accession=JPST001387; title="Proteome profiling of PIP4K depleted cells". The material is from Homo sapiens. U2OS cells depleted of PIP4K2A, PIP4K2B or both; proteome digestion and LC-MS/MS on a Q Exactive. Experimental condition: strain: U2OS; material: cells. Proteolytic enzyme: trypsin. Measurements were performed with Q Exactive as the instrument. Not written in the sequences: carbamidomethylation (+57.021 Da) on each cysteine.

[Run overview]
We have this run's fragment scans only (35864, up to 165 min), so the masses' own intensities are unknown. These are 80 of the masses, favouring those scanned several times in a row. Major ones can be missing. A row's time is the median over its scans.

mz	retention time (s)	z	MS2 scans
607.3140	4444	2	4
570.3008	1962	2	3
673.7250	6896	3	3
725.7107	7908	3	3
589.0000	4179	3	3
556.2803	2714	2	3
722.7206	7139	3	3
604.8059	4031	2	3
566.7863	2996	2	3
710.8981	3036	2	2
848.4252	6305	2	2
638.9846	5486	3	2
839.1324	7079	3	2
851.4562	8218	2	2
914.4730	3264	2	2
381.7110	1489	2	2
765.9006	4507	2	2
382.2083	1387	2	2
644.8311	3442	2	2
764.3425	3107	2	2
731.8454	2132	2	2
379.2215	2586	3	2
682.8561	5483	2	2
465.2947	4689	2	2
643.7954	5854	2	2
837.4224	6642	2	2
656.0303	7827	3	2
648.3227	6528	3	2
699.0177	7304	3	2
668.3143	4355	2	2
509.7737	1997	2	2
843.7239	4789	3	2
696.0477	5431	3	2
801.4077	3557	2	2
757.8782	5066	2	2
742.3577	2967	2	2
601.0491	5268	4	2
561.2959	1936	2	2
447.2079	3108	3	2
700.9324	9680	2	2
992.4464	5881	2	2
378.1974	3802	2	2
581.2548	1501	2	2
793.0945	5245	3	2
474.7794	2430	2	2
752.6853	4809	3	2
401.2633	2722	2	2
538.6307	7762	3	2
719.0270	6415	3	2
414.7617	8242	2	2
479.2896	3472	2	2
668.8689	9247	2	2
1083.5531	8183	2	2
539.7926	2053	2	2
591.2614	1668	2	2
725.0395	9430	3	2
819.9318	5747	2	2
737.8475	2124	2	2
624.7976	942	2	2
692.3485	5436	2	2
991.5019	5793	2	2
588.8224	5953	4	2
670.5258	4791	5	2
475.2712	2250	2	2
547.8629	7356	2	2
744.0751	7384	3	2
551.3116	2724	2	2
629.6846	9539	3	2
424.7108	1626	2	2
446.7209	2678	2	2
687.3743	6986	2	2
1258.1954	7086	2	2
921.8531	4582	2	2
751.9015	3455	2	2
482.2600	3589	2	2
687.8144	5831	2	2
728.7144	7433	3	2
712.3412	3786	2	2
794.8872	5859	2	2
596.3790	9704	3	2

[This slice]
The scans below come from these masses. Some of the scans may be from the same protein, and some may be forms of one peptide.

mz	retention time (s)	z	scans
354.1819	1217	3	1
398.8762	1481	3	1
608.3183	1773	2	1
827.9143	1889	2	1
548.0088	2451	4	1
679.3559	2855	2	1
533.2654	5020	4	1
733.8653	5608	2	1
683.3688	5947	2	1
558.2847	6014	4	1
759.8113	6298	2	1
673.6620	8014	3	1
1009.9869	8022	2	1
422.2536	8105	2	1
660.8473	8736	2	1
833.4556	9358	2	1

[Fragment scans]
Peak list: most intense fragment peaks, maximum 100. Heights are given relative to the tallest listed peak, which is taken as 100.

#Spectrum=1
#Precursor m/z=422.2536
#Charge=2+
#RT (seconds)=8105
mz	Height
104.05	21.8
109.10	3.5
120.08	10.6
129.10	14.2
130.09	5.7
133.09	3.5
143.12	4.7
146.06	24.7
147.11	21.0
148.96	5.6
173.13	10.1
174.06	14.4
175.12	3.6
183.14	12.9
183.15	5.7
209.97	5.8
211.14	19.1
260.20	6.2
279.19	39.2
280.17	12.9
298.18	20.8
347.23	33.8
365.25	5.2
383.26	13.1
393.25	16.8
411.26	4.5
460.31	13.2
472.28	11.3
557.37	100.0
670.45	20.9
Best hit: (+42.01)-MLPLSIK, high
Source protein: Zinc transporter 7 (SLC30A7, Q8NEW0)
Labelled peaks: y1 at 147.11; y2 at 260.20; y3 at 347.23; y4 at 460.31; y5 at 557.37; y5++ at 279.19; y6 at 670.45; b1 at 174.06; y1-H2O at 129.10; y1-NH3 at 130.09; a1 at 146.06; int LP at 211.14; int PLS-H2O at 280.17; int PLS at 298.18; int LPLS at 411.26; imm(M) at 104.05

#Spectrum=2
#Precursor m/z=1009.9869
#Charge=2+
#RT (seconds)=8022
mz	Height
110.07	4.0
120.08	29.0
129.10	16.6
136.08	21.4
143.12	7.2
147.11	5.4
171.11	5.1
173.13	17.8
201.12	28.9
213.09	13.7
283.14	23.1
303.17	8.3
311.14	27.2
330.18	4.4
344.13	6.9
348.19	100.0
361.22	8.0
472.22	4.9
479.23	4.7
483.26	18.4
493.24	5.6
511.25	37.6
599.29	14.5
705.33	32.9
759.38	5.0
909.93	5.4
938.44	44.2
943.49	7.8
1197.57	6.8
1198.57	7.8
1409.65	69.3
Best hit: SIFYVPDMKPSMFDVSR, fairly high
Source protein: Heat shock protein 75 kDa, mitochondrial (TRAP1, Q12931)
Labelled peaks: y3 at 361.22; y8 at 938.44; y10 at 1197.57; y10++ at 599.29; y12 at 1409.65; y12++ at 705.33; y15++ at 909.93; b2 at 201.12; b3 at 348.19; b4 at 511.25; b3-H2O at 330.18; b4-H2O at 493.24; a2 at 173.13; a4 at 483.26; int PD at 213.09; int FY-CO at 283.14; int FY at 311.14; int PDM at 344.13; int PDMK at 472.22; imm(F) at 120.08; imm(Y) at 136.08; y10 iso1 at 1198.57

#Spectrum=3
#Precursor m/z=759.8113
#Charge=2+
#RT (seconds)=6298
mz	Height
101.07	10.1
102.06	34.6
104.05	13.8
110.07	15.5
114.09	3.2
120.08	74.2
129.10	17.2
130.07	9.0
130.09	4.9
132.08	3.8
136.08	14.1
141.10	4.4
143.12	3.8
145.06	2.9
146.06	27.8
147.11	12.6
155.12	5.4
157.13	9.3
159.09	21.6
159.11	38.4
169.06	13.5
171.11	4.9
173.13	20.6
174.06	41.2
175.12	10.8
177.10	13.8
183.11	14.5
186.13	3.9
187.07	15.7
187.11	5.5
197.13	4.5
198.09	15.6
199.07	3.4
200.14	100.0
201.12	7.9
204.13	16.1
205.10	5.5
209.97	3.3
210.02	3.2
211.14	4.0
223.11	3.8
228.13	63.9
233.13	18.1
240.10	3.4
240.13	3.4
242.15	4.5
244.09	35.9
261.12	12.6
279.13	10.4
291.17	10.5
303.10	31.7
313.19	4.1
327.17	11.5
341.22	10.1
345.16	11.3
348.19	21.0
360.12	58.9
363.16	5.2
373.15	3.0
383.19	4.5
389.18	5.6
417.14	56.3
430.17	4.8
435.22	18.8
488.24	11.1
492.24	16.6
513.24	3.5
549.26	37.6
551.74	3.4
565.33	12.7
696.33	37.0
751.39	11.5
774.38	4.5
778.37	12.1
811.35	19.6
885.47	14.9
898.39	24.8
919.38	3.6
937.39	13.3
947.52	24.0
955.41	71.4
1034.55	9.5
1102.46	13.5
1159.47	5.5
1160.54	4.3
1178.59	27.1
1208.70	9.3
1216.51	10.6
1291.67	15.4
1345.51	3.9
Best hit: (+42.01)-MEGGFGSDFGGSGSGK, high
Source protein: Mitochondrial import inner membrane translocase subunit Tim13 (TIMM13, Q9Y5L4)
Labelled peaks: y1 at 147.11; y2 at 204.13; y3 at 291.17; y4 at 348.19; y5 at 435.22; y6 at 492.24; y7 at 549.26; y8 at 696.33; y9 at 811.35; y10 at 898.39; y11 at 955.41; y12++ at 551.74; y14 at 1216.51; b1 at 174.06; b2 at 303.10; b3 at 360.12; b4 at 417.14; y1-H2O at 129.10; y1-NH3 at 130.09; y2-H2O at 186.13; y2-NH3 at 187.11; y11-H2O at 937.39; a1 at 146.06; int GS at 145.06; int EG-H2O at 169.06; int GF-CO at 177.10; int EG at 187.07; int GF at 205.10; int EGG at 244.09; imm(E) at 102.06; imm(M) at 104.05; imm(F) at 120.08

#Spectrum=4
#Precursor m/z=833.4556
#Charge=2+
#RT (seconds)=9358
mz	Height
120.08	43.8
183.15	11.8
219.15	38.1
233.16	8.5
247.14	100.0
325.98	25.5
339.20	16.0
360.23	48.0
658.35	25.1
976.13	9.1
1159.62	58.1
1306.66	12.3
Best hit: FVIFPIQYPDIWK, fairly high
Source protein: Ribonucleoside-diphosphate reductase subunit M2 B (RRM2B, Q7LG56)
Labelled peaks: y5 at 658.35; y9 at 1159.62; y10 at 1306.66; b2 at 247.14; b3 at 360.23; a2 at 219.15; int PIQ at 339.20; imm(F) at 120.08

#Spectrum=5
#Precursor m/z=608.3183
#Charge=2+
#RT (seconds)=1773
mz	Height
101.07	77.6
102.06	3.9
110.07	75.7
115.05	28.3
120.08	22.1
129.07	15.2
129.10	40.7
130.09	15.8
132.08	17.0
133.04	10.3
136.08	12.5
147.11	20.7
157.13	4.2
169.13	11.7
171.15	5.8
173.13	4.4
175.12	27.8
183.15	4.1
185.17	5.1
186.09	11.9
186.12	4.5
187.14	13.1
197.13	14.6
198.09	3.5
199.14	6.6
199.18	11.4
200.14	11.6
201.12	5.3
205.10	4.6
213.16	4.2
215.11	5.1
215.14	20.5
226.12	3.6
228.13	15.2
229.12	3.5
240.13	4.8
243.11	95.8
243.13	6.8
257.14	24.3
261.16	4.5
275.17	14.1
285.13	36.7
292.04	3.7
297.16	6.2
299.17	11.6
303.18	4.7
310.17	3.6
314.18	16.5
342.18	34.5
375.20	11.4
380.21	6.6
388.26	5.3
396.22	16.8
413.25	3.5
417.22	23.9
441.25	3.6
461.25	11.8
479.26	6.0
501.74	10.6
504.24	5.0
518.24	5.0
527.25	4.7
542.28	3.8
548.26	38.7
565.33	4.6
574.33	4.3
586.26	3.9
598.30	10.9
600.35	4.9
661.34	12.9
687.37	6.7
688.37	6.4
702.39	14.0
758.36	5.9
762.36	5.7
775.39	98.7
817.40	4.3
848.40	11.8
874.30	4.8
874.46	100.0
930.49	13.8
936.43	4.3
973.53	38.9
Best hit: GGQVVNLMNQR, high
Source protein: AP2-associated protein kinase 1 (AAK1, Q2M2I8)
Labelled peaks: y1 at 175.12; y2 at 303.18; y3 at 417.22; y4 at 548.26; y5 at 661.34; y6 at 775.39; y7 at 874.46; y8 at 973.53; b2 at 115.05; b3 at 243.11; b4 at 342.18; b5 at 441.25; y6-NH3 at 758.36; a3 at 215.11; a5 at 413.25; imm(Q) at 101.07

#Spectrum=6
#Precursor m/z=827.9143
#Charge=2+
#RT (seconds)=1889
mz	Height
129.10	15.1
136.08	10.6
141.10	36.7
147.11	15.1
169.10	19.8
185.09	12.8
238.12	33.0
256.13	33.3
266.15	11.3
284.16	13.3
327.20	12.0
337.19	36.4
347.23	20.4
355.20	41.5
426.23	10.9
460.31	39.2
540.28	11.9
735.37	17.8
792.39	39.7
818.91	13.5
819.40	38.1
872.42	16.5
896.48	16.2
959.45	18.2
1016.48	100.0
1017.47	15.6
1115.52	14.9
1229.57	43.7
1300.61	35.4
Best hit: APSVANVGSHCDLSLK, high
Source protein: Filamin-A (FLNA, P21333)
Labelled peaks: y1 at 147.11; y3 at 347.23; y4 at 460.31; y6 at 735.37; y7 at 872.42; y8 at 959.45; y9 at 1016.48; y11 at 1229.57; y12 at 1300.61; y15++ at 792.39; b2 at 169.10; b3 at 256.13; b4 at 355.20; b5 at 426.23; b6 at 540.28; y1-H2O at 129.10; b3-H2O at 238.12; b4-H2O at 337.19; a2 at 141.10; a4 at 327.20; prec-H2O++ at 818.91; prec-NH3++ at 819.40; int PS at 185.09; int PSV-H2O at 266.15; int PSV at 284.16

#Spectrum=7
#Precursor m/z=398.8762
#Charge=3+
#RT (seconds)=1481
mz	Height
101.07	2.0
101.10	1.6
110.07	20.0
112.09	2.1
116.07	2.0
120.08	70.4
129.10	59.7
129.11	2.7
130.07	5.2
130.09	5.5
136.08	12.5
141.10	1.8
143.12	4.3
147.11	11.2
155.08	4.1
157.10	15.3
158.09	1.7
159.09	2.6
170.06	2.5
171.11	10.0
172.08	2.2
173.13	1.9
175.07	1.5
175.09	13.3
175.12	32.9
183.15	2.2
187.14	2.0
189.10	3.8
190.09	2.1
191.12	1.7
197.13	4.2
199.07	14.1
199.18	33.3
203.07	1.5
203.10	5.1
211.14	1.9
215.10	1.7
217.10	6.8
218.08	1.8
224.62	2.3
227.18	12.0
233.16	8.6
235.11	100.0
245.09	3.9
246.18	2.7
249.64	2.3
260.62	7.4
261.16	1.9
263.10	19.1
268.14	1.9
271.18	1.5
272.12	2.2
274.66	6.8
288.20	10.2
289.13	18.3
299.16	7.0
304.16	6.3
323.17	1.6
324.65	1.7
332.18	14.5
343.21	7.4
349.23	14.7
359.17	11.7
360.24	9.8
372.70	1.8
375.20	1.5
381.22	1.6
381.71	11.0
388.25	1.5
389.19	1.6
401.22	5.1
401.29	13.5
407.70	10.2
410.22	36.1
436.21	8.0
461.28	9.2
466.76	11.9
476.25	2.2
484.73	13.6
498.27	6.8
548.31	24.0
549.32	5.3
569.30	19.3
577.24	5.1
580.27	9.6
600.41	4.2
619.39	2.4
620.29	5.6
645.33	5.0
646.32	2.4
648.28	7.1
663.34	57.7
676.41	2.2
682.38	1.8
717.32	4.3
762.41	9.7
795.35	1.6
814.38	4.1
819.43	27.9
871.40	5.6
Best hit: DFIGVDSTGKR, high
Source protein: Translation initiation factor eIF2B subunit gamma (EIF2B3, Q9NR50)
Labelled peaks: y1 at 175.12; y3 at 360.24; y4 at 461.28; y5++ at 274.66; y6 at 663.34; y6++ at 332.18; y7 at 762.41; y7++ at 381.71; y8 at 819.43; y8++ at 410.22; y9++ at 466.76; b2 at 263.10; y1-NH3 at 158.09; y3-NH3 at 343.21; y6-H2O at 645.33; y6-NH3 at 646.32; y6-H2O++ at 323.17; y7-H2O++ at 372.70; y8-H2O++ at 401.22; b2-H2O at 245.09; a2 at 235.11; int GV-CO at 129.10; int IG-CO at 143.12; int GV at 157.10; int IG at 171.11; int DS at 203.07; int VD at 215.10; int FI-CO at 233.16; int FI at 261.16; int GVD at 272.12; imm(R-NH3) at 112.09; imm(F) at 120.08; imm(R) at 129.11

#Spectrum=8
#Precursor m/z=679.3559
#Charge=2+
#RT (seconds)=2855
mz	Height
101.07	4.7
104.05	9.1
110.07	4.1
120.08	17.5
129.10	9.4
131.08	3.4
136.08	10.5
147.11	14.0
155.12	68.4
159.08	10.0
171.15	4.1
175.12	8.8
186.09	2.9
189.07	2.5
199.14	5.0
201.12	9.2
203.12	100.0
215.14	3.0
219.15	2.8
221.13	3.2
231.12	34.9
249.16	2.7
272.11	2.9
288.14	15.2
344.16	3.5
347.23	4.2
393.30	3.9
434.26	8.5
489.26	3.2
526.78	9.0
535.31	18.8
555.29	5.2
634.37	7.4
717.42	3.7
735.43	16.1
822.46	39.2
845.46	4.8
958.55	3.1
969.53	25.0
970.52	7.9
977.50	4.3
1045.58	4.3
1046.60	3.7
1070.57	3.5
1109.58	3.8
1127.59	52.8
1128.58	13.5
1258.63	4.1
Best hit: VMGTFSTVTSTVK, high
Source protein: Signal recognition particle receptor subunit alpha (SRPRA, P08240)
Labelled peaks: y1 at 147.11; y3 at 347.23; y4 at 434.26; y5 at 535.31; y6 at 634.37; y7 at 735.43; y8 at 822.46; y9 at 969.53; y10 at 1070.57; y11 at 1127.59; y12 at 1258.63; b2 at 231.12; b3 at 288.14; y1-H2O at 129.10; y7-H2O at 717.42; y10-H2O++ at 526.78; y11-H2O at 1109.58; y11-H2O++ at 555.29; a2 at 203.12; int GT-CO at 131.08; int GT at 159.08; int MG at 189.07; int TV at 201.12; imm(M) at 104.05; imm(F) at 120.08

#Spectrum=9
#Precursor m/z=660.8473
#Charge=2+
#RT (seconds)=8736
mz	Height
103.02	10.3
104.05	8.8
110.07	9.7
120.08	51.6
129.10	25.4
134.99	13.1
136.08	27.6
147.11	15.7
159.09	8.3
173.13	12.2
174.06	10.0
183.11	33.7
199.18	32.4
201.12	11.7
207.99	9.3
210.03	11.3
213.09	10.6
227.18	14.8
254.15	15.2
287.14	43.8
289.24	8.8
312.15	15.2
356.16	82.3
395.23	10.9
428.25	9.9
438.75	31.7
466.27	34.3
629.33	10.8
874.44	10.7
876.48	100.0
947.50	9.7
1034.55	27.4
Best hit: (+42.01)-MISAPDVVAFTK, high
Source protein: Guanine nucleotide exchange protein SMCR8 (SMCR8, Q8TEV9)
Labelled peaks: y1 at 147.11; y3 at 395.23; y4 at 466.27; y8 at 876.48; y8++ at 438.75; y10 at 1034.55; b1 at 174.06; b2 at 287.14; y1-H2O at 129.10; b3-H2O at 356.16; int IS-CO at 173.13; int IS-H2O at 183.11; int IS at 201.12; int PD at 213.09; int PDV at 312.15; int PDVVAF at 629.33; imm(M) at 104.05; imm(F) at 120.08

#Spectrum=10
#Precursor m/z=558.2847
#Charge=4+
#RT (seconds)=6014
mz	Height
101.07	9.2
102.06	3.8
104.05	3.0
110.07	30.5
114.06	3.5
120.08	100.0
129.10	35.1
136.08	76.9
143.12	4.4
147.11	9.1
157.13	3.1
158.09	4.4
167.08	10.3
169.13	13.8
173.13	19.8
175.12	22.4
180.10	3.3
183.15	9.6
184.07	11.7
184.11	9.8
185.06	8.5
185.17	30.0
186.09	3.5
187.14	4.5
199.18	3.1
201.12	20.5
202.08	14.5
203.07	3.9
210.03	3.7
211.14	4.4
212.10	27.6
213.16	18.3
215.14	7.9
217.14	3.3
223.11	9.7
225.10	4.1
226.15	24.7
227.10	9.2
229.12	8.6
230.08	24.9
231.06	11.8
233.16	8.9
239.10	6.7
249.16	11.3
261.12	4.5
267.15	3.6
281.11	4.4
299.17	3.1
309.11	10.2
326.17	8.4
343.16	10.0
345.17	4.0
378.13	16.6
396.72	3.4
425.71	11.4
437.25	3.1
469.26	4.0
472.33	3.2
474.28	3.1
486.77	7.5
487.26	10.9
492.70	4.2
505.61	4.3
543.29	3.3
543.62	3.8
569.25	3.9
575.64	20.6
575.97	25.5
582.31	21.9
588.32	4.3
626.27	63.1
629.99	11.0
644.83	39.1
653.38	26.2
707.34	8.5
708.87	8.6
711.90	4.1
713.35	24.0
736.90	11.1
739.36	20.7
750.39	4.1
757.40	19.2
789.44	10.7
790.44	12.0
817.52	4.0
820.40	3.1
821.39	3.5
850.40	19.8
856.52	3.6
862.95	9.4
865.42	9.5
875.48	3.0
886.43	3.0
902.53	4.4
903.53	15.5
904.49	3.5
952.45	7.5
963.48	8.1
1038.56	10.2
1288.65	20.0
Best hit: NDLYPNPKPEVLHMIYMR, high
Source protein: Kinetochore protein Nuf2 (NUF2, Q9BZD4)
Labelled peaks: y1 at 175.12; y4 at 582.31; y5 at 713.35; y6 at 850.40; y6++ at 425.71; y10 at 1288.65; y10++ at 644.83; y11++ at 708.87; y12++ at 757.40; y13+++ at 543.29; y14++ at 862.95; y14+++ at 575.64; y15+++ at 629.99; b2 at 230.08; b3 at 343.16; y1-NH3 at 158.09; b13-H2O++ at 750.39; a2 at 202.08; int PEV at 326.17; imm(E) at 102.06; imm(M) at 104.05; imm(H) at 110.07; imm(Y) at 136.08; y13+++ iso1 at 543.62; y14+++ iso1 at 575.97

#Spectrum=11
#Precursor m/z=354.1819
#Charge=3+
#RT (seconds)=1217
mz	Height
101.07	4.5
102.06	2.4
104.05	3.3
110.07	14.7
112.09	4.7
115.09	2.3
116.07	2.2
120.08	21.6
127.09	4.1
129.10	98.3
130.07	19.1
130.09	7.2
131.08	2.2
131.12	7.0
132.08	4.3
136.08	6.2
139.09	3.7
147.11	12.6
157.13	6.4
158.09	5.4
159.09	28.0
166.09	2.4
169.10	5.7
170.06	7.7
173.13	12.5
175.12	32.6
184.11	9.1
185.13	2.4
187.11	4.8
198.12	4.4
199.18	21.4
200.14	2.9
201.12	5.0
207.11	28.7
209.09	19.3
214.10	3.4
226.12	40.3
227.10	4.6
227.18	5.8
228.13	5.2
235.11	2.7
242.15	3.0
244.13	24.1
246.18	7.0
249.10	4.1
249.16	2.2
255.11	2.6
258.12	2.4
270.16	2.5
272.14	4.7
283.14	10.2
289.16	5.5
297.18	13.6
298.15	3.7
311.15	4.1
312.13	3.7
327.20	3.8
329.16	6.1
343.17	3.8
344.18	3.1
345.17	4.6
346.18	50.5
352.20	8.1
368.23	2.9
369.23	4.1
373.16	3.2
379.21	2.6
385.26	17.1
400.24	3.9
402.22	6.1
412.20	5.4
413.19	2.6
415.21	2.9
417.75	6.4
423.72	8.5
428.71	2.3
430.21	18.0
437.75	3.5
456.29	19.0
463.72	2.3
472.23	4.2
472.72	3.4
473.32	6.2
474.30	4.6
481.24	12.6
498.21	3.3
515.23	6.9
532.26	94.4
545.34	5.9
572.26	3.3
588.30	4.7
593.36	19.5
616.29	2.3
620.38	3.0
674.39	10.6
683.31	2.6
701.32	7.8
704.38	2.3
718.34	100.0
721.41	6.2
Best hit: VDKWWGNR, high
Source protein: Large ribosomal subunit protein uL6 (RPL9, P32969)
Labelled peaks: y1 at 175.12; y2 at 289.16; y3 at 346.18; y4 at 532.26; y5 at 718.34; y6++ at 423.72; y7++ at 481.24; y1-NH3 at 158.09; y2-NH3 at 272.14; y3-NH3 at 329.16; y4-NH3 at 515.23; y4-NH3++ at 258.12; y5-NH3 at 701.32; y6-NH3++ at 415.21; y7-H2O++ at 472.23; y7-NH3++ at 472.72; a2 at 187.11; int DKW at 430.21; int DKWW at 616.29; imm(R-NH3) at 112.09; imm(W) at 159.09

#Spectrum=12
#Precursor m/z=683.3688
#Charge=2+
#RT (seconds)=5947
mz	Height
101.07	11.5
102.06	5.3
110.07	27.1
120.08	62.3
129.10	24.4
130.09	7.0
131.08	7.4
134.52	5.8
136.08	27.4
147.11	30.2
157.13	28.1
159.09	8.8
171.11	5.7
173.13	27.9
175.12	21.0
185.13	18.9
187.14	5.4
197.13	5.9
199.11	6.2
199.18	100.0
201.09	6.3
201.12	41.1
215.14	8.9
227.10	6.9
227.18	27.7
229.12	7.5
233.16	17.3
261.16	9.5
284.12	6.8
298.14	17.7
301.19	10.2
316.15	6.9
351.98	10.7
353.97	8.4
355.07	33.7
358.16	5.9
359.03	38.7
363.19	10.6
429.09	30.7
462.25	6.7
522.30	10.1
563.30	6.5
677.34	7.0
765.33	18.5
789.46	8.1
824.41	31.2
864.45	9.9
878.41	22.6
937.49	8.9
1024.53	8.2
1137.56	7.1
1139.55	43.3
Best hit: IIDSLFNTVTDK, high
Source protein: UDP-glucose 6-dehydrogenase (UGDH, O60701)
Labelled peaks: y1 at 147.11; y3 at 363.19; y4 at 462.25; y5 at 563.30; y6 at 677.34; y7 at 824.41; y8 at 937.49; y9 at 1024.53; y10 at 1139.55; b2 at 227.18; y1-H2O at 129.10; y1-NH3 at 130.09; a2 at 199.18; int IDS-H2O at 298.14; int IDS at 316.15; imm(F) at 120.08

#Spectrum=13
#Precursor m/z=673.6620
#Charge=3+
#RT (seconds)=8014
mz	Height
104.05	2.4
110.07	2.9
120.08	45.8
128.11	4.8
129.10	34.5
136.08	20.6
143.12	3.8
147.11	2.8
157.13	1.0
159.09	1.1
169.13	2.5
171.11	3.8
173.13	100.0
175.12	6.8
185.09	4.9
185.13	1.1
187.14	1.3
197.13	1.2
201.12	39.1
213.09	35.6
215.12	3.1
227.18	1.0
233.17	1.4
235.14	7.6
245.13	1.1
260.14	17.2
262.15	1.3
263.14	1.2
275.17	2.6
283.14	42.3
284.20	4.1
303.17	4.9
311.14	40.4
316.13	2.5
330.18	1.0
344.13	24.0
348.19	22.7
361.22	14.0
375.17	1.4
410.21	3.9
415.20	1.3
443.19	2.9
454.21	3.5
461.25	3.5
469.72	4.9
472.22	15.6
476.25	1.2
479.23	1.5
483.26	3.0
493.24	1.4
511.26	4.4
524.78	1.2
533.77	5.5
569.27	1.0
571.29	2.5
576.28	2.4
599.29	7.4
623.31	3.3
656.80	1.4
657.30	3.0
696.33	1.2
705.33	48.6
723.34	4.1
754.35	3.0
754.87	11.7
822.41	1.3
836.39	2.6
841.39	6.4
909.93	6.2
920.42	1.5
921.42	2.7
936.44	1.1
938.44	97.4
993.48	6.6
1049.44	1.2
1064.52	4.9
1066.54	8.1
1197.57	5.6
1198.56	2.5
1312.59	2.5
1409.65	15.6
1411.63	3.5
The same neutral mass as scan 2, in a different charge state and at about the same time. Shared peaks include that scan's b4, y3, y8, y10, y10++, y12, y12++ and y15++.
Best hit: SIFYVPDMKPSMFDVSR, high
Source protein: Heat shock protein 75 kDa, mitochondrial (TRAP1, Q12931)
Labelled peaks: y1 at 175.12; y2 at 262.15; y3 at 361.22; y4 at 476.25; y5 at 623.31; y6 at 754.35; y7 at 841.39; y8 at 938.44; y8++ at 469.72; y9 at 1066.54; y9++ at 533.77; y10 at 1197.57; y10++ at 599.29; y11++ at 656.80; y12 at 1409.65; y12++ at 705.33; y13++ at 754.87; y14++ at 836.39; y15++ at 909.93; b2 at 201.12; b3 at 348.19; b4 at 511.26; b7 at 822.41; y2-NH3 at 245.13; y8-H2O at 920.42; y8-NH3 at 921.42; y12-H2O++ at 696.33; b3-H2O at 330.18; a2 at 173.13; a4 at 483.26; int VP-CO at 169.13; int PS at 185.09; int VP at 197.13; int PD at 213.09; int YV-CO at 235.14; int MK at 260.14; int YV at 263.14; int FY-CO at 283.14; int FY at 311.14; int PSM at 316.13; int PDM at 344.13; int DMK at 375.17; int FYV at 410.21; int VPDM at 443.19; int PDMK at 472.22; imm(M) at 104.05; imm(F) at 120.08; imm(Y) at 136.08

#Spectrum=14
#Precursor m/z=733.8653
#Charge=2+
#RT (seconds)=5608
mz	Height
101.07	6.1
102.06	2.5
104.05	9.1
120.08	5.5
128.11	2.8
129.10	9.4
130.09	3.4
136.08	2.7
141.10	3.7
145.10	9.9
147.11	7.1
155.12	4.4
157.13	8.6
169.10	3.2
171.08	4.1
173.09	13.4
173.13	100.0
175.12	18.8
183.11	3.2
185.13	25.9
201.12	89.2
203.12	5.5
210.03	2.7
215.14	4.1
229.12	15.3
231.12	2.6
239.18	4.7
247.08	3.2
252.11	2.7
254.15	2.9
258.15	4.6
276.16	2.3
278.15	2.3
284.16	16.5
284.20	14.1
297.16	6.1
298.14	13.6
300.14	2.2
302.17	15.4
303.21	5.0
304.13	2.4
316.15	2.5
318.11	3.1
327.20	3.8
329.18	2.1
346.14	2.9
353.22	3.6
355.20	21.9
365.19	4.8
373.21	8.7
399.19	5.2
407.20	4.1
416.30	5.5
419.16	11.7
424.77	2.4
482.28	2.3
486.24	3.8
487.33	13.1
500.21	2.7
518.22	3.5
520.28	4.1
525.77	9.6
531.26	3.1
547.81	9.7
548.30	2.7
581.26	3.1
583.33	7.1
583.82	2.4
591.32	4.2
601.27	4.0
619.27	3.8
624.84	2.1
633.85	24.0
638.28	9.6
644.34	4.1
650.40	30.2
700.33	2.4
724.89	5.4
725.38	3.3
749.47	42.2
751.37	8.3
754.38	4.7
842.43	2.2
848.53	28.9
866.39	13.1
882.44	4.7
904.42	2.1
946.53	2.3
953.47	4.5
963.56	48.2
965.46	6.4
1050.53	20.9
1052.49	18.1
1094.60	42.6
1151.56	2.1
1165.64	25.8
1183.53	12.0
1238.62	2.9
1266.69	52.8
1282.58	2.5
Best hit: DLSTPAQYALMEK, high
Source protein: Ras-related protein Rab-34 (RAB34, Q9BZG1)
Labelled peaks: y1 at 147.11; y2 at 276.16; y3 at 407.20; y4 at 520.28; y5 at 591.32; y6 at 754.38; y7 at 882.44; y8 at 953.47; y9 at 1050.53; y9++ at 525.77; y11 at 1238.62; b2 at 229.12; b3 at 316.15; y1-H2O at 129.10; y1-NH3 at 130.09; y2-H2O at 258.15; b3-H2O at 298.14; b4-H2O at 399.19; a2 at 201.12; int PAQ at 297.16; int PAQYA at 531.26; int PAQYAL at 644.34; imm(Q) at 101.07; imm(E) at 102.06; imm(M) at 104.05; imm(Y) at 136.08
Looks chimeric with: TVTAMDVVYALKR [z=2] - y1 at 175.12; b3 at 302.17; y2 at 303.21; b4 at 373.21; y3 at 416.30; y4 at 487.33; b6 at 619.27; y5 at 650.40; y6 at 749.47; y7 at 848.53; y8 at 963.56; y9 at 1094.60; y10 at 1165.64; y11 at 1266.69

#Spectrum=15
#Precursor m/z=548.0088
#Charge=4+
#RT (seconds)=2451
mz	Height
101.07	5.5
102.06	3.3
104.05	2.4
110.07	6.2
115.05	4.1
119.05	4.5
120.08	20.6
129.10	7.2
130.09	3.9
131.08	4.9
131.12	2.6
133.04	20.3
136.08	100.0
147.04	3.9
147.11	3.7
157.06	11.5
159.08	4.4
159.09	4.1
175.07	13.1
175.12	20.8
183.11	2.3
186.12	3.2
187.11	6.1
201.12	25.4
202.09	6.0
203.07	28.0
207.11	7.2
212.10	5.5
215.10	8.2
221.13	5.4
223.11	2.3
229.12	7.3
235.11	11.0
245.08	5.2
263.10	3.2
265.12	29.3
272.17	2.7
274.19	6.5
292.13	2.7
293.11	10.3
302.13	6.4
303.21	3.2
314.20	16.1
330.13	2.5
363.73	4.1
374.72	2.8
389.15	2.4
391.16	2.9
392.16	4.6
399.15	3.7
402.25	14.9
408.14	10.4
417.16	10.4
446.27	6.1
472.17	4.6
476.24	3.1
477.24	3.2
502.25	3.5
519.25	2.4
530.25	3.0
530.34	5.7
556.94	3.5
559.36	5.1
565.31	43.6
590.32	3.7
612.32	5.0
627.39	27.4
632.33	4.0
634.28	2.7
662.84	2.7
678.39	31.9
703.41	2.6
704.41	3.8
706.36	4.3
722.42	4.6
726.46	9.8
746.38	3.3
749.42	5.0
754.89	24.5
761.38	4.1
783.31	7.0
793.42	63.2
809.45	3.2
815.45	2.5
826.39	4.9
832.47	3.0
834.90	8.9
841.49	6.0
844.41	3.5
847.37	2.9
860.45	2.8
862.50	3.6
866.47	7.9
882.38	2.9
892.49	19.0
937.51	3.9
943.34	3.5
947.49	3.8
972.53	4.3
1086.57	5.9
Best hit: YEDICPSTHNMDVPNIKR, high
Source protein: Eukaryotic translation initiation factor 5A-1 (EIF5A, P63241) (or a close relative)
Labelled peaks: y1 at 175.12; y2 at 303.21; y4 at 530.34; y5 at 627.39; y5++ at 314.20; y6 at 726.46; y6++ at 363.73; y7 at 841.49; y8 at 972.53; y9 at 1086.57; y10++ at 612.32; y11++ at 662.84; y12++ at 706.36; y13++ at 754.89; y14++ at 834.90; y14+++ at 556.94; b2 at 293.11; b3 at 408.14; y13-NH3++ at 746.38; y14-NH3++ at 826.39; a2 at 265.12; int DIC at 389.15; imm(E) at 102.06; imm(M) at 104.05; imm(H) at 110.07; imm(C(cam)) at 133.04; imm(Y) at 136.08

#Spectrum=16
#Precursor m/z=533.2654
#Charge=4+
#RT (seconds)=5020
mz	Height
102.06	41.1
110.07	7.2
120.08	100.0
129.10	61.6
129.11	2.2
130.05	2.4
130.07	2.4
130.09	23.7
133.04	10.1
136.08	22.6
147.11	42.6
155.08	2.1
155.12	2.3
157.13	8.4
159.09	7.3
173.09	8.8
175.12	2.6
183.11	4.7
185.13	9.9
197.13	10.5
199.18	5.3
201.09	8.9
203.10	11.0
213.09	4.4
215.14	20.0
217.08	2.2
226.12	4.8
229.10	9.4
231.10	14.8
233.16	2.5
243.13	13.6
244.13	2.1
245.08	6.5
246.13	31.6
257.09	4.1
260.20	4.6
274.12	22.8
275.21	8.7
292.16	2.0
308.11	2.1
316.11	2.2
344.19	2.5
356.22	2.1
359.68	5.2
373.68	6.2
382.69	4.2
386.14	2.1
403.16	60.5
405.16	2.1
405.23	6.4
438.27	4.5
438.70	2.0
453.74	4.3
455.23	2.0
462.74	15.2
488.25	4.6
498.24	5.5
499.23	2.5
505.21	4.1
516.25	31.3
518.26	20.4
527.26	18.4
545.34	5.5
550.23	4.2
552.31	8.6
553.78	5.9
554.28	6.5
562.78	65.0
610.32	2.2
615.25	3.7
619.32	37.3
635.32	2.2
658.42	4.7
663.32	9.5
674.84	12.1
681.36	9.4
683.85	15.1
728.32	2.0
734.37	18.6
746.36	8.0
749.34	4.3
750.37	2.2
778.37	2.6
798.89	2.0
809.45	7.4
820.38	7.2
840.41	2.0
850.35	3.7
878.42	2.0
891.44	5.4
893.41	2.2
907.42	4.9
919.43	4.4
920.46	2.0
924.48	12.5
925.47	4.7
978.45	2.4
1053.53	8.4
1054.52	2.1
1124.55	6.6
Best hit: CLELFTELAEDKENYKK, high
Source protein: Heat shock protein HSP 90-alpha (HSP90AA1, P07900)
Labelled peaks: y1 at 147.11; y2 at 275.21; y3 at 438.27; y4 at 552.31; y5 at 681.36; y6 at 809.45; y6++ at 405.23; y7 at 924.48; y7++ at 462.74; y8 at 1053.53; y8++ at 527.26; y9++ at 562.78; y10++ at 619.32; y11++ at 683.85; y12++ at 734.37; b2 at 274.12; b3 at 403.16; b4 at 516.25; b5 at 663.32; b7 at 893.41; y1-H2O at 129.10; y1-NH3 at 130.09; y7-H2O++ at 453.74; y8-H2O++ at 518.26; y9-H2O++ at 553.78; y10-H2O++ at 610.32; y11-H2O++ at 674.84; y13-H2O++ at 798.89; y15-NH3++ at 920.46; b4-H2O at 498.24; b6-H2O at 746.36; a1 at 133.04; a2 at 246.13; a4 at 488.25; a5 at 635.32; int LA-CO at 157.13; int AE-CO at 173.09; int LA at 185.13; int AE at 201.09; int TE-CO at 203.10; int TE-H2O at 213.09; int LE-CO at 215.14; int ED-CO at 217.08; int TE at 231.10; int LE at 243.13; int DK at 244.13; int ED at 245.08; int YK at 292.16; int AED at 316.11; int LEL at 356.22; imm(E) at 102.06; imm(F) at 120.08; imm(Y) at 136.08; y9-H2O++ iso1 at 554.28

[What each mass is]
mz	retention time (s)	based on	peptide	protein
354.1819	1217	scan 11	VDKWWGNR	RPL9
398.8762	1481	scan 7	DFIGVDSTGKR	EIF2B3
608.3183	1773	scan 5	GGQVVNLMNQR	AAK1
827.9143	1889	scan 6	APSVANVGSHCDLSLK	FLNA
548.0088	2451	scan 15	YEDICPSTHNMDVPNIKR	EIF5A (or a close relative)
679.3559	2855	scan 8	VMGTFSTVTSTVK	SRPRA
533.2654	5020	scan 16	CLELFTELAEDKENYKK	HSP90AA1
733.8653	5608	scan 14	DLSTPAQYALMEK	RAB34
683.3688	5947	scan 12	IIDSLFNTVTDK	UGDH
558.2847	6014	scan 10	NDLYPNPKPEVLHMIYMR	NUF2
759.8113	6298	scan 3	(+42.01)-MEGGFGSDFGGSGSGK	TIMM13
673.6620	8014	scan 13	SIFYVPDMKPSMFDVSR	TRAP1
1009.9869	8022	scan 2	SIFYVPDMKPSMFDVSR	TRAP1
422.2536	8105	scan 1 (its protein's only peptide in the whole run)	(+42.01)-MLPLSIK	SLC30A7 (rests on one peptide)
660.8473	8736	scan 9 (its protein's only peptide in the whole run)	(+42.01)-MISAPDVVAFTK	SMCR8 (rests on one peptide)
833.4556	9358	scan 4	FVIFPIQYPDIWK	RRM2B